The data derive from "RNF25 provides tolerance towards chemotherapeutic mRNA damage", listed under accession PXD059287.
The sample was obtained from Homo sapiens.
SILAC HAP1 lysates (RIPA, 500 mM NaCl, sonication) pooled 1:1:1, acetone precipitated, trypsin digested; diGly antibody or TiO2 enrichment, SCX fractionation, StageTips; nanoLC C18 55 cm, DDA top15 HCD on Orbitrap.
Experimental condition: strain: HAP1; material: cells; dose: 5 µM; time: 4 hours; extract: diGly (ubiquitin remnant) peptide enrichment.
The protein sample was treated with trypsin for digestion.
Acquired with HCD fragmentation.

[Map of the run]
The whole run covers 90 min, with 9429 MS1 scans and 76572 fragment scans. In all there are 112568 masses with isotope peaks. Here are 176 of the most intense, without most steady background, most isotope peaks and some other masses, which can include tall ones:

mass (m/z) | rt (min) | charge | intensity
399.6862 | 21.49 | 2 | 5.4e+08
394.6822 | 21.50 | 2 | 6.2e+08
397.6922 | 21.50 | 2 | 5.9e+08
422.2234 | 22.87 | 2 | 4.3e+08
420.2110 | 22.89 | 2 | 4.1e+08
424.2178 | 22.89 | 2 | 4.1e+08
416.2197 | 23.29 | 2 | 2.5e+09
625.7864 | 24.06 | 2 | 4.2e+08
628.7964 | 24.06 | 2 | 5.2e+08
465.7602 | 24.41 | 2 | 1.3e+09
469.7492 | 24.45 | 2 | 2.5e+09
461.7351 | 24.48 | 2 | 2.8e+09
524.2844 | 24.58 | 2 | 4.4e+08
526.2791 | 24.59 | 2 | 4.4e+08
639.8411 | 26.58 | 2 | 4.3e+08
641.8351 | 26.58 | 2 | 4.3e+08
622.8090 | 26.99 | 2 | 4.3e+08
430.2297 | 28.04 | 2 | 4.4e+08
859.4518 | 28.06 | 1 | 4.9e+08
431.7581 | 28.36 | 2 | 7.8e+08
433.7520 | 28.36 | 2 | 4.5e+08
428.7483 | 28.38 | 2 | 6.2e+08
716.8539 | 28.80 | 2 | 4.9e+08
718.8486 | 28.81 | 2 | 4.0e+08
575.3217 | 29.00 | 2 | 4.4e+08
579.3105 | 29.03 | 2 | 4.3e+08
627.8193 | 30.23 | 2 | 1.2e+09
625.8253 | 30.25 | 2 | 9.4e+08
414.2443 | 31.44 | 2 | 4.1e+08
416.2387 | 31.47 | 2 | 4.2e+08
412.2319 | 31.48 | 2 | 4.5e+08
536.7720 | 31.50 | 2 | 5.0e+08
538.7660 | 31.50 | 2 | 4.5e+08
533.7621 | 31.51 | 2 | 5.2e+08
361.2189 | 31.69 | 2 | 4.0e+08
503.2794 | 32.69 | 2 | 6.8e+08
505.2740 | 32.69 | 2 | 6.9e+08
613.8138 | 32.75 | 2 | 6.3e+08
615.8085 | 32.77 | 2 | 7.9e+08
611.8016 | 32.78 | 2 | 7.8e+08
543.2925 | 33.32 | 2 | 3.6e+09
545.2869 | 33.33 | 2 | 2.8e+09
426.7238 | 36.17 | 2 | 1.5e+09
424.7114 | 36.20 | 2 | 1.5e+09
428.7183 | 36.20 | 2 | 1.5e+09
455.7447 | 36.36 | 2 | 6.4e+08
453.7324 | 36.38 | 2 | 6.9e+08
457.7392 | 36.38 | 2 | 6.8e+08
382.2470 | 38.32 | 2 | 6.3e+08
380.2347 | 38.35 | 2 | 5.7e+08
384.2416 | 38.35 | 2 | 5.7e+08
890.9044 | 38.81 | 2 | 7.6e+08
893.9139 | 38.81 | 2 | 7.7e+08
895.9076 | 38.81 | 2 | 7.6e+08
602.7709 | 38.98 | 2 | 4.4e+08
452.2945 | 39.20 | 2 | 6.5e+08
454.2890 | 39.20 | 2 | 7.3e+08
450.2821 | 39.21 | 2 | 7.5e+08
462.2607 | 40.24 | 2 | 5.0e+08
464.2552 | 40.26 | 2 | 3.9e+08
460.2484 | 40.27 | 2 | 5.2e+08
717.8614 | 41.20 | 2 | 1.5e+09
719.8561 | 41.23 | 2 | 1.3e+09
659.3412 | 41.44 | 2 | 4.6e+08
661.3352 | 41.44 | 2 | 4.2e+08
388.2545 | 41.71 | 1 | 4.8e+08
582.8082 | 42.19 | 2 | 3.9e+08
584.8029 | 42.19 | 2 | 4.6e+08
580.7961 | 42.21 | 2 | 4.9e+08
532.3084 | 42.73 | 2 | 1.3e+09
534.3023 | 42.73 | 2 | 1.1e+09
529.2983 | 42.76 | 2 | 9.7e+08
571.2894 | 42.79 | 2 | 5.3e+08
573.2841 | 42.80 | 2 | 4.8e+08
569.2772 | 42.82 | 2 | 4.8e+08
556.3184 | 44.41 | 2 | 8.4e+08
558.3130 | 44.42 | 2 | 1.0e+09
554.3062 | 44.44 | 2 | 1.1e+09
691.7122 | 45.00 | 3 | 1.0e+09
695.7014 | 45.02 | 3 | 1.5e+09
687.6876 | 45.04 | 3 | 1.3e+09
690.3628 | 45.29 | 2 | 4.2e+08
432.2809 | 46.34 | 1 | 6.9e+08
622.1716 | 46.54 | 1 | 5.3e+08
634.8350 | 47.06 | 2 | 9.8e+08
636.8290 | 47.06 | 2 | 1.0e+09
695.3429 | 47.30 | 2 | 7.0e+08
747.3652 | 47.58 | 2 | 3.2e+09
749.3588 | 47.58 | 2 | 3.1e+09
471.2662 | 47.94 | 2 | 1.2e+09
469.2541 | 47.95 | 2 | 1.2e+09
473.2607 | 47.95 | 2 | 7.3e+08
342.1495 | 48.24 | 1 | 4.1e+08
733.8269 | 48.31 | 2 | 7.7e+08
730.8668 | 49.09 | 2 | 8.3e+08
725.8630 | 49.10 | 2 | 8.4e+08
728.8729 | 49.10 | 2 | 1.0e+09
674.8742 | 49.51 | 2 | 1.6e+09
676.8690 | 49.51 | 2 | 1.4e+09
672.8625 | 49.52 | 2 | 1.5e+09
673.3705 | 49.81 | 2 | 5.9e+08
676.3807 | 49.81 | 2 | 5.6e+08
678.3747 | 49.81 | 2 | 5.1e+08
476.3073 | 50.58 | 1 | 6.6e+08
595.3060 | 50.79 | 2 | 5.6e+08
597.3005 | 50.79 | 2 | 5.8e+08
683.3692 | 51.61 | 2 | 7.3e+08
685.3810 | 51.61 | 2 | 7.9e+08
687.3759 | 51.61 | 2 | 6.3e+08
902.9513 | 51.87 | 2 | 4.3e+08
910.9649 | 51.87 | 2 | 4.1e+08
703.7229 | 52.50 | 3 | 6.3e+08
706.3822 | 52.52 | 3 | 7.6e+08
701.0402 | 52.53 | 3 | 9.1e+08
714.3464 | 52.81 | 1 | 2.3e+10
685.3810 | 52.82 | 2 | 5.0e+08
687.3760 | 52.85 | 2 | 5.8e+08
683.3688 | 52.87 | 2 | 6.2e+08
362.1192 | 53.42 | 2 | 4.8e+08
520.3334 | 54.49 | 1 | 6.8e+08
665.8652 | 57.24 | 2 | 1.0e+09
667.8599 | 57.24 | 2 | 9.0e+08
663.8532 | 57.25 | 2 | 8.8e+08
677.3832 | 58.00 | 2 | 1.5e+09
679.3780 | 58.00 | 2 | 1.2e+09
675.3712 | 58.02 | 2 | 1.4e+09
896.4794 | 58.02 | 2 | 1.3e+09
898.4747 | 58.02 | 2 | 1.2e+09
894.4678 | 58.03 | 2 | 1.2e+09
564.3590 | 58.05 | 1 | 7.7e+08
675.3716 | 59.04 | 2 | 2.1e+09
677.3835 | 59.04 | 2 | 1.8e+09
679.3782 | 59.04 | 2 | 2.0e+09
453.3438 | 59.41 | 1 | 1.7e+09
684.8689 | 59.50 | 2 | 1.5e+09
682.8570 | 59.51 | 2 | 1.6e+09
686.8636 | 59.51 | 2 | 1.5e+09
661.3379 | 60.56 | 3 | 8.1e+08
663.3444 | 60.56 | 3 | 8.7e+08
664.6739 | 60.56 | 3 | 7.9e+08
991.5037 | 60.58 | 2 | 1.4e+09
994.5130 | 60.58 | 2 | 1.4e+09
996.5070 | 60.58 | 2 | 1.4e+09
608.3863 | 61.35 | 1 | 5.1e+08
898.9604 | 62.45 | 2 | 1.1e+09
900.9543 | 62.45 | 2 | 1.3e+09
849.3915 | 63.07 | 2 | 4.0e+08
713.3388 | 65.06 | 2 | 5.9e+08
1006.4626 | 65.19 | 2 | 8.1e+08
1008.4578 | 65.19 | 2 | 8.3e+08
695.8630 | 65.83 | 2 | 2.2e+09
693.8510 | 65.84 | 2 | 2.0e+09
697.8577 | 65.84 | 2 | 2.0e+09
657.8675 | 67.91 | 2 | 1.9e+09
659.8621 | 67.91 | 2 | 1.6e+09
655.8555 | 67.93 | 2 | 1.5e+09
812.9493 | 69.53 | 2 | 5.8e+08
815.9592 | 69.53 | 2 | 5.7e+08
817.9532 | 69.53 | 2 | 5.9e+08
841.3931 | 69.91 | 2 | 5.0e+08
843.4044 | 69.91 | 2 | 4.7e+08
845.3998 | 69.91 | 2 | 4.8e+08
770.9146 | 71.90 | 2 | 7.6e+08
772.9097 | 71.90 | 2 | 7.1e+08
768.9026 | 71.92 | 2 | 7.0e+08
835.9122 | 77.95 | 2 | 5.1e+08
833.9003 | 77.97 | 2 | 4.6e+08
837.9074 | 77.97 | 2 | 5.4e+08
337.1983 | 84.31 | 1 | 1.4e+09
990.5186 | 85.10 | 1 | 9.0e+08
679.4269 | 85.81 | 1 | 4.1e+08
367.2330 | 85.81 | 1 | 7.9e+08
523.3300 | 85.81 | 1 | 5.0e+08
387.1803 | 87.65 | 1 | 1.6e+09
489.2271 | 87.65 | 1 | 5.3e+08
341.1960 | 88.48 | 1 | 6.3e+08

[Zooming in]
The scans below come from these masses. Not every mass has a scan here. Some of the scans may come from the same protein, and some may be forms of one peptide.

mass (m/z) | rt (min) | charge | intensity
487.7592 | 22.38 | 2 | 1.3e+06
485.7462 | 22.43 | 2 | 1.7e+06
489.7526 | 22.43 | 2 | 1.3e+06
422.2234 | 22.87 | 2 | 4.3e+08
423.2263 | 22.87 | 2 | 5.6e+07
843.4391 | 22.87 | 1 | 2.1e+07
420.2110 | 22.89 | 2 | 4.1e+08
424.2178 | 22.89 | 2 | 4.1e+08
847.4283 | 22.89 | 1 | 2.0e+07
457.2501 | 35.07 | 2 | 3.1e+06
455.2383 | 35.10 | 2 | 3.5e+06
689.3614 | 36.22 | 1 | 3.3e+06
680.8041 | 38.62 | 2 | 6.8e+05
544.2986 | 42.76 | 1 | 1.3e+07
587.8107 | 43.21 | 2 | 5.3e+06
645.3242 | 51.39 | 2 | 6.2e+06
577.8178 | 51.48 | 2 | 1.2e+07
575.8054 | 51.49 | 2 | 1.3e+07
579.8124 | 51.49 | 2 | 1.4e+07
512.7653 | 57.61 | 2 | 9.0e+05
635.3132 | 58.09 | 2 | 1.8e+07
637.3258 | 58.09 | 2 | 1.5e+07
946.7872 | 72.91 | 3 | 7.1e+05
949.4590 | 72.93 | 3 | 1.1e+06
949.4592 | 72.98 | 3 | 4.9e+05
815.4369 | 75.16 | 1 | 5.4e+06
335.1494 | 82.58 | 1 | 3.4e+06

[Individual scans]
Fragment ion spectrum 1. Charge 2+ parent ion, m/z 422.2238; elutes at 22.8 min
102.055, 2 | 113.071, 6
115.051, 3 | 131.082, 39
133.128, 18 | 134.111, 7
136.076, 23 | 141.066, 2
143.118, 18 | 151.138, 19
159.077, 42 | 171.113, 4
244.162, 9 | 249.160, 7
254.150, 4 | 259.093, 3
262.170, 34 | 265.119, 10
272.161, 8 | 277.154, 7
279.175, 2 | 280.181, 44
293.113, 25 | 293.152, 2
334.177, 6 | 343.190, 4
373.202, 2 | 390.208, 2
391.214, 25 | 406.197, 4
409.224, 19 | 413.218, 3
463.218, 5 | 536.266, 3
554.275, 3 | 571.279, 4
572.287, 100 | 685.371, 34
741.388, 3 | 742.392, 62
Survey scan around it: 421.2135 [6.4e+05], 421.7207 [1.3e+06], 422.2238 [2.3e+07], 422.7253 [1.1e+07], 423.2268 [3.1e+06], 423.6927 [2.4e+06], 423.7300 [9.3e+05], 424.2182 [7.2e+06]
Assigned peaks: 572.287 [y4]; 742.392 [y6]; 280.181 [y2]; 159.077 [b2]; 131.082 [a2]; 685.371 [y5]; 262.170 [y2-H2O]; 391.214 [y3-H2O]; 293.113 [internal YE]; 136.076 [immonium Y]; 409.224 [y3]; 151.138 [y1]; 143.118 [internal GI-CO]; 133.128 [y1-H2O]; 265.119 [internal YE-CO]; 272.161 [b3]; 134.111 [y1-NH3]; 277.154 [internal IY]; 249.160 [internal IY-CO]; 334.177 [internal GIY]; 463.218 [internal GIYE]; 171.113 [internal GI]; 254.150 [b3-H2O]; 343.190 [y5^2+]; 406.197 [internal IYE]; 554.275 [y4-H2O]; 259.093 [internal EE]; 413.218 [p-H2O^2+]; 102.055 [immonium E]; 141.066 [b2-H2O]
Sequence: TGIYEEK[Label:2H(4)] (confidence 0.99)
From: Calnexin (CANX, P27824)

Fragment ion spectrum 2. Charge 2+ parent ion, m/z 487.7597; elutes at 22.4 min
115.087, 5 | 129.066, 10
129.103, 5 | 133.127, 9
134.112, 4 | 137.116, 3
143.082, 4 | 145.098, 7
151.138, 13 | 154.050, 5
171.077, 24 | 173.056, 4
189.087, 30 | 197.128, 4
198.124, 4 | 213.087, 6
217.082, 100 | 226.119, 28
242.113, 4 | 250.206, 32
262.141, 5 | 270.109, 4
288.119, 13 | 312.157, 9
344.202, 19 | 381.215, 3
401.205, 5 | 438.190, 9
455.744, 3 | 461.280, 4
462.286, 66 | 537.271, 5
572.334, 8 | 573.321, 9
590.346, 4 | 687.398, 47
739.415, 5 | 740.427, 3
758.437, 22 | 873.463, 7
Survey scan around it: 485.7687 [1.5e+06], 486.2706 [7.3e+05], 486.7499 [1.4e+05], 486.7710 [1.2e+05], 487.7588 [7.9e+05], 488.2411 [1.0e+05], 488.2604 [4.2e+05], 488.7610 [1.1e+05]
Assigned peaks: 217.082 [b2]; 462.286 [y4]; 687.398 [y6]; 250.206 [y2]; 189.087 [a2]; 226.119 [internal PQ]; 758.437 [y7]; 344.202 [y6^2+]; 288.119 [b3]; 151.138 [y1]; 312.157 [internal PDV]; 573.321 [y5-NH3]; 133.127 [y1-H2O]; 572.334 [y5-H2O]; 873.463 [y8]; 213.087 [internal PD]; 537.271 [internal PQPDV]; 198.124 [internal PQ-CO]; 270.109 [b3-H2O]; 590.346 [y5]; 134.112 [y1-NH3]; 740.427 [y7-H2O]
Sequence: TDAPQPDVK[Label:2H(4)] (confidence 0.99)
From: Calnexin (CANX, P27824)

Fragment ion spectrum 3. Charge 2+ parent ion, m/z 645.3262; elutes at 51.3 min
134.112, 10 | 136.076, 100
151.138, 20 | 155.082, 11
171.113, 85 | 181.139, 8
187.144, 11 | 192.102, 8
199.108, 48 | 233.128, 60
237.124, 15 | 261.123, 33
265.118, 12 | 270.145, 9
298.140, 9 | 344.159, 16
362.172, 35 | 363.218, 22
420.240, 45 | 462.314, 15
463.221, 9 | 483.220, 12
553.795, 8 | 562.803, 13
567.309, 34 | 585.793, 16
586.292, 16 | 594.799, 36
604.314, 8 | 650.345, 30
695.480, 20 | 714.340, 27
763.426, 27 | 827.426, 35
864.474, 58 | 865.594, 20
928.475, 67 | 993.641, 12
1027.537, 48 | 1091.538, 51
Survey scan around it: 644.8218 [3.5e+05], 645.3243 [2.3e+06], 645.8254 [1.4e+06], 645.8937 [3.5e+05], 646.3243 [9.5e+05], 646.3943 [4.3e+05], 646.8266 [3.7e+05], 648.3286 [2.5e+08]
Assigned peaks: 136.076 [immonium Y]; 171.113 [a2]; 928.475 [y8]; 233.128 [internal PY-CO]; 864.474 [y8-CH4SO]; 1091.538 [y9]; 199.108 [b2]; 1027.537 [y9-CH4SO]; 420.240 [y4]; 594.799 [y10^2+]; 827.426 [y7]; 362.172 [b3]; 567.309 [y5]; 261.123 [internal PY]; 650.345 [y6-CH4SO]; 714.340 [y6]; 763.426 [y7-CH4SO]; 363.218 [y3]; 151.138 [y1]; 586.292 [y10-NH3^2+]; 344.159 [b3-H2O]; 585.793 [y10-H2O^2+]; 237.124 [internal YT-CO]; 562.803 [y10-CH4SO^2+]; 265.118 [internal YT]; 155.082 [internal GP]; 134.112 [y1-NH3]; 463.221 [b4]
Sequence: TPYTIM[Oxidation]FGPDK[Label:2H(4)] (confidence 0.99)
From: Calnexin (CANX, P27824)

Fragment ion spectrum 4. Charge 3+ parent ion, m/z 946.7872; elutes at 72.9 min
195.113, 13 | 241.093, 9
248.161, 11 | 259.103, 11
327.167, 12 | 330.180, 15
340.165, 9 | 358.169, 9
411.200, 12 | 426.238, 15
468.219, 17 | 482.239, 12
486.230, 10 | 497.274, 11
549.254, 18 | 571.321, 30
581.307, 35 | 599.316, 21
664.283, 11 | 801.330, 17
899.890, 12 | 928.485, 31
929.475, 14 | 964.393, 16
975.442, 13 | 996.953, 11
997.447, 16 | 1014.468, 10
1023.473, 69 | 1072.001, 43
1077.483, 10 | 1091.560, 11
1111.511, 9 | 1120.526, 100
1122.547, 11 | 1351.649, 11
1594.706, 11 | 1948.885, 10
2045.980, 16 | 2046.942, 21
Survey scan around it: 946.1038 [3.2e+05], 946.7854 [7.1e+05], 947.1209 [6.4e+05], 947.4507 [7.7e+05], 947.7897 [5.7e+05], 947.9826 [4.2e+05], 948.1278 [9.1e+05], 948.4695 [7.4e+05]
Assigned peaks: 1120.526 [y19^2+]; 1023.473 [y17^2+]; 1072.001 [y18^2+]; 581.307 [b8-H2O]; 571.321 [a8]; 599.316 [b8]; 549.254 [y5]; 801.330 [y7]; 468.219 [b7-H2O]; 964.393 [y8]; 330.180 [a5]; 195.113 [internal PP]; 411.200 [b6-H2O]; 248.161 [y2]; 259.103 [b4]; 664.283 [y6]; 1594.706 [y13]; 1077.483 [y9]; 1948.885 [y16]; 486.230 [b7]; 1014.468 [y17-H2O^2+]; 358.169 [b5]; 1111.511 [y19-H2O^2+]; 340.165 [b5-H2O]; 241.093 [b4-H2O]
Sequence: GGSGVAGLPPPPWAETTWIYHDGEDTK (confidence 0.99)
From: Metal transporter CNNM2 (CNNM2, Q9H8M5)

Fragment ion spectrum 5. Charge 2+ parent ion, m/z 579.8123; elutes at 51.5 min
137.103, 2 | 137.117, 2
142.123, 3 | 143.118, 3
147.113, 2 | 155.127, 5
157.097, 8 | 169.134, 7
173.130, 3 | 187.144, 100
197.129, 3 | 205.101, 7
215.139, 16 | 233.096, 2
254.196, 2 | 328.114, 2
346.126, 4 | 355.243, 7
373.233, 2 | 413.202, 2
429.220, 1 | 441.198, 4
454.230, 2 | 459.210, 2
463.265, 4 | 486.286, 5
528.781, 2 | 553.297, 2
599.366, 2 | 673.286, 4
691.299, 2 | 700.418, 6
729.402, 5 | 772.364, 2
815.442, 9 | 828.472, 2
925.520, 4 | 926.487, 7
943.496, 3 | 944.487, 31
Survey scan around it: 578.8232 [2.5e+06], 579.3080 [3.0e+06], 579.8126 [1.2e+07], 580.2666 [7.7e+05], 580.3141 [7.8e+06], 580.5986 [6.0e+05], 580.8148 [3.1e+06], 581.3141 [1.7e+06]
Assigned peaks: 187.144 [a2]; 944.487 [y8]; 215.139 [b2]; 815.442 [y7]; 355.243 [y3]; 205.101 [internal MT-CO]; 700.418 [y6]; 486.286 [y4]; 155.127 [y1]; 346.126 [internal EDT]; 441.198 [b4-H2O]; 197.129 [b2-H2O]; 328.114 [internal EDT-H2O]; 599.366 [y5]; 459.210 [b4]; 254.196 [y2]; 233.096 [internal MT]; 137.117 [y1-H2O]
Sequence: TIEDTLMTVK[Label:13C(6)15N(2)] (confidence 0.99)
From: Arfaptin-1 (ARFIP1, P53367)

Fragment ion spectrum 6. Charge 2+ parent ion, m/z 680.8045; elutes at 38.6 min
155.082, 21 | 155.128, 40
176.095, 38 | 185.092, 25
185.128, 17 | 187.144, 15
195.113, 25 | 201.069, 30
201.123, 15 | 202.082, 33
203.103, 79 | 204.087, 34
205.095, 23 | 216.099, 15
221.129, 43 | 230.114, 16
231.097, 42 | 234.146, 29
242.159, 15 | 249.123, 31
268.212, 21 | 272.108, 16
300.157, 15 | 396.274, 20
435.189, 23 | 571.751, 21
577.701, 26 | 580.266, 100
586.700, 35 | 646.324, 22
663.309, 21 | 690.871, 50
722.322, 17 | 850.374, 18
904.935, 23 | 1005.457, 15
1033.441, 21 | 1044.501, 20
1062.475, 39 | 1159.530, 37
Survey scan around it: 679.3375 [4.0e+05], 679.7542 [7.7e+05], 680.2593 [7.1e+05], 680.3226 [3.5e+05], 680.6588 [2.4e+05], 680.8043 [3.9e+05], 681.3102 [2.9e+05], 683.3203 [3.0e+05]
Assigned peaks: 580.266 [y10^2+]; 1062.475 [y9]; 1159.530 [y10]; 202.082 [b2]; 234.146 [y2]; 646.324 [y5]; 571.751 [y10-NH3^2+]; 1005.457 [y8]
Sequence: SNPGNNMAC[+125.0477]ISK (confidence 0.90)
From: Mitotic checkpoint serine/threonine-protein kinase BUB1 (BUB1, O43683)

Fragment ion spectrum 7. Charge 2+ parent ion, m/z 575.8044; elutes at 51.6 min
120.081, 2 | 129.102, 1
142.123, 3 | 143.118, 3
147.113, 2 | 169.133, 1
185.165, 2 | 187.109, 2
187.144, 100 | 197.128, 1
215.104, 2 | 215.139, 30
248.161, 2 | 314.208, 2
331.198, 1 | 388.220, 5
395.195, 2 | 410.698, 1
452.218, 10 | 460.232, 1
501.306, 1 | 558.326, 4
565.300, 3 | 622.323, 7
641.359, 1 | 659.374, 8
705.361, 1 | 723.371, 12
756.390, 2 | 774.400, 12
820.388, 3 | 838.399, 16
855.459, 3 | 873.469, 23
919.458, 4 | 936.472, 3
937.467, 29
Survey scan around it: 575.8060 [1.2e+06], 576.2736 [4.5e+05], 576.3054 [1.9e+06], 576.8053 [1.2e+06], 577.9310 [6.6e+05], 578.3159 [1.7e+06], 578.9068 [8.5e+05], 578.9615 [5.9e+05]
Compared with scan 5, the neutral mass is about 8.02 Da lighter. Recurring here: that scan's b2. Shifted by that mass: that scan's y1 to 147.113, y8 to 936.472.
Assigned peaks: 187.144 [a2]; 215.139 [b2]; 919.458 [y8-NH3]; 936.472 [y8]; 147.113 [y1]; 460.232 [y8-NH3^2+]; 129.102 [y1-H2O]; 197.128 [b2-H2O]
Sequence: TIEDTLMTVK (confidence 0.55)
From: Arfaptin-1 (ARFIP1, P53367), if the peptide is right

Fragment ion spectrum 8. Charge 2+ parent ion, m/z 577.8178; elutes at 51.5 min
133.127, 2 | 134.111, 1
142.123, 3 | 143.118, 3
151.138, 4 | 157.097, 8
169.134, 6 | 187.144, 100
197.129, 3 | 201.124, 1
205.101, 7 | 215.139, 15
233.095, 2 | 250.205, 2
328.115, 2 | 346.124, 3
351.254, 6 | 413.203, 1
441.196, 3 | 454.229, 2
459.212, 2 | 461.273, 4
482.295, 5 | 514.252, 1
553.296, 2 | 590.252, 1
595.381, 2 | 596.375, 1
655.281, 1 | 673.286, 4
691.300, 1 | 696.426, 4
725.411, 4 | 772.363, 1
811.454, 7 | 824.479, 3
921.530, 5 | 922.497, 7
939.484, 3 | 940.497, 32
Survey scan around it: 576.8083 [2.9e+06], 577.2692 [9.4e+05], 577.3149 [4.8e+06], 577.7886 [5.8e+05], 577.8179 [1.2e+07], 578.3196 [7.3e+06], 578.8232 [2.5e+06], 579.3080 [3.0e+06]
Compared with scan 5, the neutral mass is about 3.99 Da lighter. Shared peaks include that scan's b2 and b4. Shifted by that mass: scan 5's y1 to 151.138, y2 to 250.205, y3 to 351.254, y4 to 482.295, y5 to 595.381.
Assigned peaks: 187.144 [a2]; 940.497 [y8]; 215.139 [b2]; 811.454 [y7]; 205.101 [internal MT-CO]; 351.254 [y3]; 482.295 [y4]; 696.426 [y6]; 151.138 [y1]; 441.196 [b4-H2O]; 346.124 [internal EDT]; 197.129 [b2-H2O]; 328.115 [internal EDT-H2O]; 459.212 [b4]; 595.381 [y5]; 250.205 [y2]; 133.127 [y1-H2O]; 233.095 [internal MT]; 134.111 [y1-NH3]; 201.124 [internal TV]
Sequence: TIEDTLMTVK[Label:2H(4)] (confidence 0.99)
From: Arfaptin-1 (ARFIP1, P53367)

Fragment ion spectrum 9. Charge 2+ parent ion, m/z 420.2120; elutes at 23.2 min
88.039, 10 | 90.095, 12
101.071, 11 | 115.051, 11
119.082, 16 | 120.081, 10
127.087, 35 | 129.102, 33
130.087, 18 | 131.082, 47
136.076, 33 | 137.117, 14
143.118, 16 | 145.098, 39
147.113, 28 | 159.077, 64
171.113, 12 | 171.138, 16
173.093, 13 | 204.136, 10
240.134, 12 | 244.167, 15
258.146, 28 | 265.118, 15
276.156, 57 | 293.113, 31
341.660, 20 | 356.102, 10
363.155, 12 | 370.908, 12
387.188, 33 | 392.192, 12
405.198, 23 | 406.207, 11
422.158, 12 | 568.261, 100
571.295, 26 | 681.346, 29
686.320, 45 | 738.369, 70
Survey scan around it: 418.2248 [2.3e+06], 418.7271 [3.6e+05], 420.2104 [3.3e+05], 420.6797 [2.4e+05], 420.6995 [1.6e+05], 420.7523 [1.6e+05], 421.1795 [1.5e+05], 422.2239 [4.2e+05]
Relative to scan 1, the neutral mass is about 4.02 Da lighter. Shared peaks include that scan's b2. Shifted by that mass: that scan's y1 to 147.113, y2 to 276.156, y3 to 405.198, y4 to 568.261, y5 to 681.346.
Assigned peaks: 568.261 [y4]; 738.369 [y6]; 159.077 [b2]; 276.156 [y2]; 131.082 [a2]; 387.188 [y3-H2O]; 129.102 [y1-H2O]; 136.076 [immonium Y]; 293.113 [internal YE]; 681.346 [y5]; 147.113 [y1]; 258.146 [y2-H2O]; 405.198 [y3]; 130.087 [y1-NH3]; 143.118 [internal GI-CO]; 244.167 [a3]; 265.118 [internal YE-CO]; 171.113 [internal GI]; 422.158 [internal YEE]
Sequence: TGIYEEK (confidence 0.99)
From: Calnexin (CANX, P27824)

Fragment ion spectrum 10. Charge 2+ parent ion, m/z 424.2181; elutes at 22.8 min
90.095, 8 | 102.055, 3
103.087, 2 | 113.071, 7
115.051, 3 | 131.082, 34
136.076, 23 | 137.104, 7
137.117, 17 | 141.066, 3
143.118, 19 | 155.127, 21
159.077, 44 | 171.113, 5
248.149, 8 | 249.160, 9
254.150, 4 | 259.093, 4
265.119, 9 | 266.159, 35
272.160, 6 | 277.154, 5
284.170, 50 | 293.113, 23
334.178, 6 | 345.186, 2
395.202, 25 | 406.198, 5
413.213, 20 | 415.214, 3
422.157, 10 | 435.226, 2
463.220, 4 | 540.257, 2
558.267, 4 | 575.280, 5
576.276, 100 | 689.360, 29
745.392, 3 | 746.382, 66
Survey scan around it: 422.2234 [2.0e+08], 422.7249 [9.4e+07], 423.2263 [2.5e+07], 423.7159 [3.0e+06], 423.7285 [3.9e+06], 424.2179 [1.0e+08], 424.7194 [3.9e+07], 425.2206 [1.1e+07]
Relative to scan 9, the neutral mass is about 8.01 Da heavier. Shared peaks include that scan's b2. Shifted by that mass: scan 9's y1 to 155.127, y2 to 284.170, y3 to 413.213, y4 to 576.276, y5 to 689.360.
Assigned peaks: 576.276 [y4]; 746.382 [y6]; 284.170 [y2]; 159.077 [b2]; 266.159 [y2-H2O]; 131.082 [a2]; 689.360 [y5]; 395.202 [y3-H2O]; 136.076 [immonium Y]; 293.113 [internal YE]; 155.127 [y1]; 413.213 [y3]; 143.118 [internal GI-CO]; 137.117 [y1-H2O]; 422.157 [internal YEE]; 265.119 [internal YE-CO]; 249.160 [internal IY-CO]; 272.160 [b3]; 334.178 [internal GIY]; 277.154 [internal IY]; 171.113 [internal GI]; 406.198 [internal IYE]; 254.150 [b3-H2O]; 259.093 [internal EE]; 463.220 [internal GIYE]; 558.267 [y4-H2O]; 141.066 [b2-H2O]; 415.214 [p-H2O^2+]; 102.055 [immonium E]; 345.186 [y5^2+]; 435.226 [b4]
Sequence: TGIYEEK[Label:13C(6)15N(2)] (confidence 0.99)
From: Calnexin (CANX, P27824)

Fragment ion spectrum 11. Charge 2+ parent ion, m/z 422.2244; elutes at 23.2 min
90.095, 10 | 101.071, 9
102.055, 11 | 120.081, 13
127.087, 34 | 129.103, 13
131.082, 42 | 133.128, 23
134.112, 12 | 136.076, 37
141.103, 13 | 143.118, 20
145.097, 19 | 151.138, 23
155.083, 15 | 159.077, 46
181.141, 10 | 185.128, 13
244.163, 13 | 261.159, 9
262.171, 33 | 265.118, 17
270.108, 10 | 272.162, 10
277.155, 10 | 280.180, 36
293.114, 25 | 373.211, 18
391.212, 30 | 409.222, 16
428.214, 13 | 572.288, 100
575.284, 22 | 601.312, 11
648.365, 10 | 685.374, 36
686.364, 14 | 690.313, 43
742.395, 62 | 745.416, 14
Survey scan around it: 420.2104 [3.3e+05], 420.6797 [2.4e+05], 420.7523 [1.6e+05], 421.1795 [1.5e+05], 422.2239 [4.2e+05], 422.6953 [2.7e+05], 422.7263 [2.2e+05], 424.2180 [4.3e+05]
Same precursor as scan 1 and at about the same time. Recurring here: that scan's b2, b3, y1, y2, y3, y4, y5 and y6.
Assigned peaks: 572.288 [y4]; 742.395 [y6]; 159.077 [b2]; 131.082 [a2]; 136.076 [immonium Y]; 280.180 [y2]; 685.374 [y5]; 262.171 [y2-H2O]; 391.212 [y3-H2O]; 293.114 [internal YE]; 133.128 [y1-H2O]; 151.138 [y1]; 265.118 [internal YE-CO]; 409.222 [y3]; 244.163 [a3]; 134.112 [y1-NH3]; 102.055 [immonium E]; 277.155 [internal IY]; 272.162 [b3]
Sequence: TGIYEEK[Label:2H(4)] (confidence 0.99)
From: Calnexin (CANX, P27824)

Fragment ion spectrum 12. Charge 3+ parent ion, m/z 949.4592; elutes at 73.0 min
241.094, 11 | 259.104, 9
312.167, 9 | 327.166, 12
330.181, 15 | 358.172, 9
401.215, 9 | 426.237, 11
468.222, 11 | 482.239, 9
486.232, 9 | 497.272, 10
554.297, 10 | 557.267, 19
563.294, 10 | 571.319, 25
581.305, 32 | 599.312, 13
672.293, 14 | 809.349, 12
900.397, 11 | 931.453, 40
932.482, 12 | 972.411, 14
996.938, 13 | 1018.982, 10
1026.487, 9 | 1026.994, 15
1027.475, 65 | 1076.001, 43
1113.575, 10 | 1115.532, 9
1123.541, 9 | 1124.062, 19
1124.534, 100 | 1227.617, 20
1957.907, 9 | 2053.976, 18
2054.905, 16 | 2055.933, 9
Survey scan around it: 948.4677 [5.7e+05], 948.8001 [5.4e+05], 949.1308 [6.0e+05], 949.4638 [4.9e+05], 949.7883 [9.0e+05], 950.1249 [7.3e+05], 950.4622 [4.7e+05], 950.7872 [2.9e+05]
Relative to scan 4, the neutral mass is about 8.02 Da heavier. Shared peaks include scan 4's b4, b5, b7 and b8. Moved by the same mass, divided by the ion's charge: that scan's y5 to 557.267, y6 to 672.293, y7 to 809.349, y8 to 972.411, y17^2+ to 1027.475.
Assigned peaks: 1124.534 [y19^2+]; 1027.475 [y17^2+]; 1076.001 [y18^2+]; 581.305 [b8-H2O]; 571.319 [a8]; 557.267 [y5]; 330.181 [a5]; 672.293 [y6]; 972.411 [y8]; 599.312 [b8]; 809.349 [y7]; 241.094 [b4-H2O]; 468.222 [b7-H2O]; 358.172 [b5]; 482.239 [y4-H2O]; 259.104 [b4]; 486.232 [b7]; 1115.532 [y19-H2O^2+]
Sequence: GGSGVAGLPPPPWAETTWIYHDGEDTK[Label:13C(6)15N(2)] (confidence 0.90)
From: Metal transporter CNNM2 (CNNM2, Q9H8M5)

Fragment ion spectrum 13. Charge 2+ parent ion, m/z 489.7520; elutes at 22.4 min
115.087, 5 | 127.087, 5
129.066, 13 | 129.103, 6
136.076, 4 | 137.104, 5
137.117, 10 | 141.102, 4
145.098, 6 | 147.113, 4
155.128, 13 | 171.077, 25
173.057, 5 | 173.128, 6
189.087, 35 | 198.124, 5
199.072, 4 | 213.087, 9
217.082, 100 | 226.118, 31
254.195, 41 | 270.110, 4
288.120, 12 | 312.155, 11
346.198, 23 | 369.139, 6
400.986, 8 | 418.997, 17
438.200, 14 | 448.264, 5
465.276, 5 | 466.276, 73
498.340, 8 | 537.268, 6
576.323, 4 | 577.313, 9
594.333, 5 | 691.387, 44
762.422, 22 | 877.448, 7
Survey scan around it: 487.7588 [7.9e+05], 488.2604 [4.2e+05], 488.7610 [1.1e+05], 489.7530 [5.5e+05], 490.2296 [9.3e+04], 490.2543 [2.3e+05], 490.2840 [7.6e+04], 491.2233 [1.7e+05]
Compared with scan 2, this peptide measures about 3.98 Da heavier. The peaks in common include that scan's b2 and b3. Shifted by that mass: scan 2's y1 to 155.128, y2 to 254.195, y4 to 466.276, y5 to 594.333, y6 to 691.387.
Assigned peaks: 217.082 [b2]; 466.276 [y4]; 691.387 [y6]; 254.195 [y2]; 189.087 [a2]; 226.118 [internal PQ]; 346.198 [y6^2+]; 762.422 [y7]; 438.200 [internal PQPD]; 155.128 [y1]; 288.120 [b3]; 312.155 [internal PDV]; 137.117 [y1-H2O]; 577.313 [y5-NH3]; 213.087 [internal PD]; 877.448 [y8]; 537.268 [internal PQPDV]; 198.124 [internal PQ-CO]; 594.333 [y5]; 448.264 [y4-H2O]; 199.072 [b2-H2O]; 576.323 [y5-H2O]; 270.110 [b3-H2O]
Sequence: TDAPQPDVK[Label:13C(6)15N(2)] (confidence 0.99)
From: Calnexin (CANX, P27824)

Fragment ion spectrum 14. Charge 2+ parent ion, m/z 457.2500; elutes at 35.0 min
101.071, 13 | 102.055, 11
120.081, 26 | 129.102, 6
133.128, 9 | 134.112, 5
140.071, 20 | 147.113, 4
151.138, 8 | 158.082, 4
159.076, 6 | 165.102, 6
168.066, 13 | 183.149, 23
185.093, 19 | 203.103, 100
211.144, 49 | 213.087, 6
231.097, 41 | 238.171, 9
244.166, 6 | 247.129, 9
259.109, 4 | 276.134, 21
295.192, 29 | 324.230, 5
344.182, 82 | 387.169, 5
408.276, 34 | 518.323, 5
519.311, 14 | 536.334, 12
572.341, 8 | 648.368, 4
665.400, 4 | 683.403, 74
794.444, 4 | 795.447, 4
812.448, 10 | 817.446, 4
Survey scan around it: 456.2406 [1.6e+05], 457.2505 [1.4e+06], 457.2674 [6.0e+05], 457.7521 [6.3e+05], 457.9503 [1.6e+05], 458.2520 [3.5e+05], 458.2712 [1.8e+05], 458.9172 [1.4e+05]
Assigned peaks: 203.103 [a2]; 683.403 [y6]; 231.097 [b2]; 408.276 [y4]; 295.192 [y3]; 120.081 [immonium F]; 276.134 [internal FQ]; 519.311 [y5-NH3]; 101.071 [immonium Q]; 536.334 [y5]; 102.055 [immonium E]; 812.448 [y7]; 238.171 [y2]; 133.128 [y1-H2O]; 151.138 [y1]; 213.087 [b2-H2O]; 518.323 [y5-H2O]; 134.112 [y1-NH3]
Sequence: TEFQLGSK[Label:2H(4)] (confidence 0.99)
From: Mitotic checkpoint serine/threonine-protein kinase BUB1 (BUB1, O43683)

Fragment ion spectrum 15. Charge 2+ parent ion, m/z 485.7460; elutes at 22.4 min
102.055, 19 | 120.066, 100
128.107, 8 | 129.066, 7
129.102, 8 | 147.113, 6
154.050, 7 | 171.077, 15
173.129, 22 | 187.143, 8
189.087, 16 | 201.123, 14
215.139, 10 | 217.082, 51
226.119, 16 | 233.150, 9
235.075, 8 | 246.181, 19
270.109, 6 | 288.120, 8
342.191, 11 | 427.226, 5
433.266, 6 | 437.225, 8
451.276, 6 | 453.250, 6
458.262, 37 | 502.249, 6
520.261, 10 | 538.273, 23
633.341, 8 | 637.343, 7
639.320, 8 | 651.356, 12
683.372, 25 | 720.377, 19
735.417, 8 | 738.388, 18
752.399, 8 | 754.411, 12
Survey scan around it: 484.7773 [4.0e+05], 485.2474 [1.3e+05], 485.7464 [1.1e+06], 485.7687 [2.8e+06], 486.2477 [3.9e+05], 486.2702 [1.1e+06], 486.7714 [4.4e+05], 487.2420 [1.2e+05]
Against scan 2, this peptide measures about 4.03 Da lighter. Recurring here: that scan's b2 and b3. Moved by the same mass, divided by the ion's charge: scan 2's y1 to 147.113, y2 to 246.181, y4 to 458.262, y6 to 683.372, y6^2+ to 342.191.
Assigned peaks: 217.082 [b2]; 458.262 [y4]; 683.372 [y6]; 246.181 [y2]; 189.087 [a2]; 754.411 [y7]; 342.191 [y6^2+]; 288.120 [b3]; 129.102 [y1-H2O]; 270.109 [b3-H2O]; 147.113 [y1]
Sequence: TDAPQPDVK (confidence 0.99)
From: Calnexin (CANX, P27824)

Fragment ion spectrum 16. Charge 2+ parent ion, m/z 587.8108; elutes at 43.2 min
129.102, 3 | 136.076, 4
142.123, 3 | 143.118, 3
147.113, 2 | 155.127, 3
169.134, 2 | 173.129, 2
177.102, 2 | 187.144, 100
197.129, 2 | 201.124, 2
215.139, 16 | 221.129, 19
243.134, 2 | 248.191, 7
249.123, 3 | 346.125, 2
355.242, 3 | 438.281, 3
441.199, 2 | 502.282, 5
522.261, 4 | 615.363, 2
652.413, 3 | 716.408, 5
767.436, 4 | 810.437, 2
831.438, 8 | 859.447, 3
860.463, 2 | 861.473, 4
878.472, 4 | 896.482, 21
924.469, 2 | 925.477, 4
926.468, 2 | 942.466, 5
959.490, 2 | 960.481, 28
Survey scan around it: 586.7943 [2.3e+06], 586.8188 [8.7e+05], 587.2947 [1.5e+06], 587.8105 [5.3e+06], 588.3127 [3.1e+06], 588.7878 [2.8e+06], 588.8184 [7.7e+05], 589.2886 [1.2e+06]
Compared with scan 5, the neutral mass is about 16.00 Da heavier. Shared peaks include scan 5's b2, y1 and y3. Moved by the same mass: scan 5's y4 to 502.282, y5 to 615.363, y6 to 716.408, y7 to 831.438, y8 to 960.481.
Assigned peaks: 187.144 [a2]; 960.481 [y8]; 896.482 [y8-CH4SO]; 215.139 [b2]; 831.438 [y7]; 942.466 [y8-H2O]; 716.408 [y6]; 502.282 [y4]; 767.436 [y7-CH4SO]; 355.242 [y3]; 155.127 [y1]; 438.281 [y4-CH4SO]; 652.413 [y6-CH4SO]; 615.363 [y5]; 441.199 [b4-H2O]; 243.134 [internal IE]; 201.124 [internal TV]; 346.125 [internal EDT]; 197.129 [b2-H2O]; 173.129 [internal TV-CO]
Sequence: TIEDTLM[Oxidation]TVK[Label:13C(6)15N(2)] (confidence 0.99)
From: Arfaptin-1 (ARFIP1, P53367)

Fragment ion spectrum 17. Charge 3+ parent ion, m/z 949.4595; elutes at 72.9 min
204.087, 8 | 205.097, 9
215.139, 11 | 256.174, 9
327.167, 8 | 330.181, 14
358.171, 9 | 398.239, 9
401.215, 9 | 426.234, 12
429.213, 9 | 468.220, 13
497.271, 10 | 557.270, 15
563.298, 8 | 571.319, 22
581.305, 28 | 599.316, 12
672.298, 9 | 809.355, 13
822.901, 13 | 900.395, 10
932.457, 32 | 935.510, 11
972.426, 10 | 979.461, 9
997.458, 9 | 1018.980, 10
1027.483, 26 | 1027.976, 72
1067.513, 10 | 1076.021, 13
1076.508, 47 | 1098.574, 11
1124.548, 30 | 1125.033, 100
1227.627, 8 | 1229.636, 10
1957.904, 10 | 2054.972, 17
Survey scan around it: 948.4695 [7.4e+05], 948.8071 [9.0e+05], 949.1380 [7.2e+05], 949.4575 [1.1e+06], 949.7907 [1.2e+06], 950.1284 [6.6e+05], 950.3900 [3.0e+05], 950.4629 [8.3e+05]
The same precursor as scan 12 and at about the same time. Recurring here: that scan's b8, y5, y6, y7, y8, y17^2+, y18^2+ and y19^2+.
Assigned peaks: 1124.548 [y19^2+]; 581.305 [b8-H2O]; 1027.483 [y17^2+]; 557.270 [y5]; 330.181 [a5]; 1076.021 [y18^2+]; 468.220 [b7-H2O]; 809.355 [y7]; 599.316 [b8]; 972.426 [y8]; 1067.513 [y9-H2O]; 1018.980 [y17-NH3^2+]; 429.213 [b6]; 672.298 [y6]; 401.215 [a6]; 256.174 [y2]; 358.171 [b5]
Sequence: GGSGVAGLPPPPWAETTWIYHDGEDTK[Label:13C(6)15N(2)] (confidence 0.90)
From: Metal transporter CNNM2 (CNNM2, Q9H8M5)

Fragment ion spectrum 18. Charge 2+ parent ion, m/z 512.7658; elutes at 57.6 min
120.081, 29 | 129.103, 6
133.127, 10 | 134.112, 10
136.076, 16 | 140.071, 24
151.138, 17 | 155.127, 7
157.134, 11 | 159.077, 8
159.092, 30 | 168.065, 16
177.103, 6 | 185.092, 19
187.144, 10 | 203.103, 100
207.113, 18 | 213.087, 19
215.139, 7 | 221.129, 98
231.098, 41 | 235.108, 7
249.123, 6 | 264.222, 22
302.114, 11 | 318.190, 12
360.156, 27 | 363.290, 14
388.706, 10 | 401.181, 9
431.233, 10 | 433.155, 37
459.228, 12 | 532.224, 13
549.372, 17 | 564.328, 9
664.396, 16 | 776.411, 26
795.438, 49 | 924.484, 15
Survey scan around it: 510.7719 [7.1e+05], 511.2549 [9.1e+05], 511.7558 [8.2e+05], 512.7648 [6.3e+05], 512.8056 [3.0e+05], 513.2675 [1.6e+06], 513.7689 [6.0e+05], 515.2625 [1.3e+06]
Assigned peaks: 221.129 [a2]; 120.081 [immonium F]; 360.156 [internal FPD]; 776.411 [y6]; 136.076 [immonium Y]; 459.228 [internal PDFV]; 318.190 [y2]; 388.706 [y6^2+]; 564.328 [y4]; 155.127 [y1]; 249.123 [b2]
Sequence: TFPDFVYK[Label:13C(6)15N(2)] (confidence 0.50)
From: Dihydropyrimidinase-related protein 4 (DPYSL4, O14531), if the peptide is right

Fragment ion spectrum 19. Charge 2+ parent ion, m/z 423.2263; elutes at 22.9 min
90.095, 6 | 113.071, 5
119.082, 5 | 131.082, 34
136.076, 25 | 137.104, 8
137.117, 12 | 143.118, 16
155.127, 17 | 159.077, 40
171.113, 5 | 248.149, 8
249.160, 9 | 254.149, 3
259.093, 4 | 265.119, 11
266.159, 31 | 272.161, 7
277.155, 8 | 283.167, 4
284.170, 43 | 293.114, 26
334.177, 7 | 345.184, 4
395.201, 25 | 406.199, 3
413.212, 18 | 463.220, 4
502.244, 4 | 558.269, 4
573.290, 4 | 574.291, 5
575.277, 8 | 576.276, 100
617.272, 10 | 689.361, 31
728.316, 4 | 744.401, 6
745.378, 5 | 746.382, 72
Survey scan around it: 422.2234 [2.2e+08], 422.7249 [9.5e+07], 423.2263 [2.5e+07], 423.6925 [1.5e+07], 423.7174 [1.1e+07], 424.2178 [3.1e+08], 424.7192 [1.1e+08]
Assigned peaks: nothing assigned
Sequence: no reliable match

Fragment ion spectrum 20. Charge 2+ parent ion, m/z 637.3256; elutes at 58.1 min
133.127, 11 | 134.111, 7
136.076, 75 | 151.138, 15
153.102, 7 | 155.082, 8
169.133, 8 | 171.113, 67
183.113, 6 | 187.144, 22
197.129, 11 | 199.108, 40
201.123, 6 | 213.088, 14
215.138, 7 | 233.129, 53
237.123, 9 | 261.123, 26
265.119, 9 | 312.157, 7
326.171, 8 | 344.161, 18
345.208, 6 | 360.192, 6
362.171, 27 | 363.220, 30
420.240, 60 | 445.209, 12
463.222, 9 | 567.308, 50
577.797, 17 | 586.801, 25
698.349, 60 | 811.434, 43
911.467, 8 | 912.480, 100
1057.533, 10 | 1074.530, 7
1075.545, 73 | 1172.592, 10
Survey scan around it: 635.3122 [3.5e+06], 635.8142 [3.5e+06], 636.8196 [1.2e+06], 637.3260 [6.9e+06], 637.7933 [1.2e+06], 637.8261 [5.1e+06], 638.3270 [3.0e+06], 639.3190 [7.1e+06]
Compared with scan 3, the neutral mass is about 16.00 Da lighter. The peaks in common include that scan's b2, b3, b4, y1, y3, y4 and y5. Moved by the same mass, divided by the ion's charge: scan 3's y6 to 698.349, y7 to 811.434, y8 to 912.480, y9 to 1075.545, y10^2+ to 586.801.
Assigned peaks: 912.480 [y8]; 136.076 [immonium Y]; 1075.545 [y9]; 171.113 [a2]; 420.240 [y4]; 698.349 [y6]; 233.129 [internal PY-CO]; 567.308 [y5]; 811.434 [y7]; 199.108 [b2]; 363.220 [y3]; 362.171 [b3]; 261.123 [internal PY]; 586.801 [y10^2+]; 187.144 [internal TI-CO]; 344.161 [b3-H2O]; 577.797 [y10-H2O^2+]; 151.138 [y1]; 213.088 [internal PD]; 445.209 [b4-H2O]; 133.127 [y1-H2O]; 197.129 [internal TI-H2O]; 1172.592 [y10]; 1057.533 [y9-H2O]; 463.222 [b4]; 237.123 [internal YT-CO]; 265.119 [internal YT]; 155.082 [internal GP]; 134.111 [y1-NH3]; 215.138 [internal TI]; 345.208 [y3-H2O]
Sequence: TPYTIMFGPDK[Label:2H(4)] (confidence 0.99)
From: Calnexin (CANX, P27824)

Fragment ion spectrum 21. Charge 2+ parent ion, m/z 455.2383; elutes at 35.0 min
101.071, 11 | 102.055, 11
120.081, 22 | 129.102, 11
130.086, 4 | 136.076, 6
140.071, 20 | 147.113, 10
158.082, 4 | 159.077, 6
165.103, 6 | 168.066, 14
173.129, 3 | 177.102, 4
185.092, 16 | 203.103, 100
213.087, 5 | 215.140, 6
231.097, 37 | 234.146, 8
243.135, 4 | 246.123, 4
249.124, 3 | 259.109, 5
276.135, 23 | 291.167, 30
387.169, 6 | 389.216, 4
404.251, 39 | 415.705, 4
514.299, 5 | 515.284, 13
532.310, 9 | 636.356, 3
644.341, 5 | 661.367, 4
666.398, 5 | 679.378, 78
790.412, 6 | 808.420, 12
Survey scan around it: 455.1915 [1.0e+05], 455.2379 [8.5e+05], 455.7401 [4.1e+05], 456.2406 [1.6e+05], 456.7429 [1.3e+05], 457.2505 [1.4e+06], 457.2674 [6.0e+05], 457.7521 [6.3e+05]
Against scan 14, the neutral mass is about 4.02 Da lighter. Shared peaks include scan 14's b2. Shifted by that mass: scan 14's y1 to 147.113, y2 to 234.146, y3 to 291.167, y4 to 404.251, y5 to 532.310.
Assigned peaks: 203.103 [a2]; 679.378 [y6]; 404.251 [y4]; 231.097 [b2]; 291.167 [y3]; 276.135 [internal FQ]; 120.081 [immonium F]; 515.284 [y5-NH3]; 808.420 [y7]; 101.071 [immonium Q]; 102.055 [immonium E]; 129.102 [y1-H2O]; 147.113 [y1]; 532.310 [y5]; 234.146 [y2]; 790.412 [y7-H2O]; 213.087 [b2-H2O]; 514.299 [y5-H2O]; 389.216 [internal FQL]; 130.086 [y1-NH3]; 661.367 [y6-H2O]
Sequence: TEFQLGSK (confidence 0.99)
From: Mitotic checkpoint serine/threonine-protein kinase BUB1 (BUB1, O43683)

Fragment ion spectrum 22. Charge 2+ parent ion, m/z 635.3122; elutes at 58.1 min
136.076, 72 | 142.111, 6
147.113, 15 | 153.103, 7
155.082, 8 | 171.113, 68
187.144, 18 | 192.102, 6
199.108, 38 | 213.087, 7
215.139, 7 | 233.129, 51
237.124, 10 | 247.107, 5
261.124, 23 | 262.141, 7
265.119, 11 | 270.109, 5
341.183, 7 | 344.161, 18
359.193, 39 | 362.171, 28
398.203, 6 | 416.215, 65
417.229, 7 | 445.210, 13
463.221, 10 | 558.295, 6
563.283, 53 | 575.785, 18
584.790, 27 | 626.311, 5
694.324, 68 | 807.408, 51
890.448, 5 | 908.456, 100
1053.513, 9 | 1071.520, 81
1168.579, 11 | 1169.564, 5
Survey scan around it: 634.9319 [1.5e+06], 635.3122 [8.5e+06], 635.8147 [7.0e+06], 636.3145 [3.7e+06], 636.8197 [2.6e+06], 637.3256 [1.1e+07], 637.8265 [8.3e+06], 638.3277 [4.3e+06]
Compared with scan 20, the neutral mass is about 4.03 Da lighter. The peaks in common include scan 20's b2, b3 and b4. Moved by the same mass: scan 20's y1 to 147.113, y3 to 359.193, y4 to 416.215, y5 to 563.283, y6 to 694.324.
Assigned peaks: 908.456 [y8]; 1071.520 [y9]; 136.076 [immonium Y]; 694.324 [y6]; 171.113 [a2]; 416.215 [y4]; 563.283 [y5]; 233.129 [internal PY-CO]; 807.408 [y7]; 359.193 [y3]; 199.108 [b2]; 362.171 [b3]; 584.790 [y10^2+]; 261.124 [internal PY]; 575.785 [y10-H2O^2+]; 344.161 [b3-H2O]; 187.144 [internal TI-CO]; 147.113 [y1]; 445.210 [b4-H2O]; 265.119 [internal YT]; 1168.579 [y10]; 463.221 [b4]; 237.124 [internal YT-CO]; 1053.513 [y9-H2O]; 155.082 [internal GP]; 215.139 [internal TI]; 341.183 [y3-H2O]; 262.141 [y2]; 213.087 [internal PD]; 558.295 [b5-H2O]; 398.203 [y4-H2O]; 270.109 [internal GPD]; 247.107 [internal YT-H2O]; 626.311 [p-H2O^2+]; 890.448 [y8-H2O]
Sequence: TPYTIMFGPDK (confidence 0.99)
From: Calnexin (CANX, P27824)

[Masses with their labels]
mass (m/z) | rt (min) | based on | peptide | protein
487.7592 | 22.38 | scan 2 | TDAPQPDVK[Label:2H(4)] | CANX
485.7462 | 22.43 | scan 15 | TDAPQPDVK | CANX
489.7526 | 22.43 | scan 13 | TDAPQPDVK[Label:13C(6)15N(2)] | CANX
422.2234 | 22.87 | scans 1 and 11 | TGIYEEK[Label:2H(4)] | CANX
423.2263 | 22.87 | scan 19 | no label | -
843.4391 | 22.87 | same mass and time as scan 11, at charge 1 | TGIYEEK[Label:2H(4)] | CANX
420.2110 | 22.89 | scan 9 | TGIYEEK | CANX
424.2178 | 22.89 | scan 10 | TGIYEEK[Label:13C(6)15N(2)] | CANX
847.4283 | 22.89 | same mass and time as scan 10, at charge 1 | TGIYEEK[Label:13C(6)15N(2)] | CANX
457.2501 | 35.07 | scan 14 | TEFQLGSK[Label:2H(4)] | BUB1
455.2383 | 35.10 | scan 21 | TEFQLGSK | BUB1
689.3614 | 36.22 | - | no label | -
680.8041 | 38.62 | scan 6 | SNPGNNMAC[+125.0477]ISK | BUB1
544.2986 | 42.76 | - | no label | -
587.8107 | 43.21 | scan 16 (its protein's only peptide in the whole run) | TIEDTLM[Oxidation]TVK[Label:13C(6)15N(2)] | ARFIP1 (rests on one peptide)
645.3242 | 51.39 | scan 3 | TPYTIM[Oxidation]FGPDK[Label:2H(4)] | CANX
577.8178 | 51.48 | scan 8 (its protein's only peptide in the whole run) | TIEDTLMTVK[Label:2H(4)] | ARFIP1 (rests on one peptide)
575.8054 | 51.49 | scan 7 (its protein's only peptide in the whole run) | TIEDTLMTVK (uncertain) | ARFIP1, if the peptide is right (rests on one peptide)
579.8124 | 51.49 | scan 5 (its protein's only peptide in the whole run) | TIEDTLMTVK[Label:13C(6)15N(2)] | ARFIP1 (rests on one peptide)
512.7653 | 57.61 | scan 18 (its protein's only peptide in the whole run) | TFPDFVYK[Label:13C(6)15N(2)] (uncertain) | DPYSL4, if the peptide is right (rests on one peptide)
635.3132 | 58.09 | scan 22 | TPYTIMFGPDK | CANX
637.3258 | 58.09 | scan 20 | TPYTIMFGPDK[Label:2H(4)] | CANX
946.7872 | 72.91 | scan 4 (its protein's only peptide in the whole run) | GGSGVAGLPPPPWAETTWIYHDGEDTK | CNNM2 (rests on one peptide)
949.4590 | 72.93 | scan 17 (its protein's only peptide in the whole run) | GGSGVAGLPPPPWAETTWIYHDGEDTK[Label:13C(6)15N(2)] | CNNM2 (rests on one peptide)
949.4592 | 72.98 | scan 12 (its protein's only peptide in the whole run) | GGSGVAGLPPPPWAETTWIYHDGEDTK[Label:13C(6)15N(2)] | CNNM2 (rests on one peptide)
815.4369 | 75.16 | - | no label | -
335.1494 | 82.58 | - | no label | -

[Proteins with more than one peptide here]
- Scans 1, 2, 3, 9, 10, 11, 13, 15, 20 and 22: 3 peptides of Calnexin (CANX, P27824). These scans cover residues 183-193, 211-217 and 517-525 of its 592 residues.
- Scans 6, 14 and 21: 2 peptides of Mitotic checkpoint serine/threonine-protein kinase BUB1 (BUB1, O43683). These scans cover residues 176-187 and 778-785 of its 1085 residues.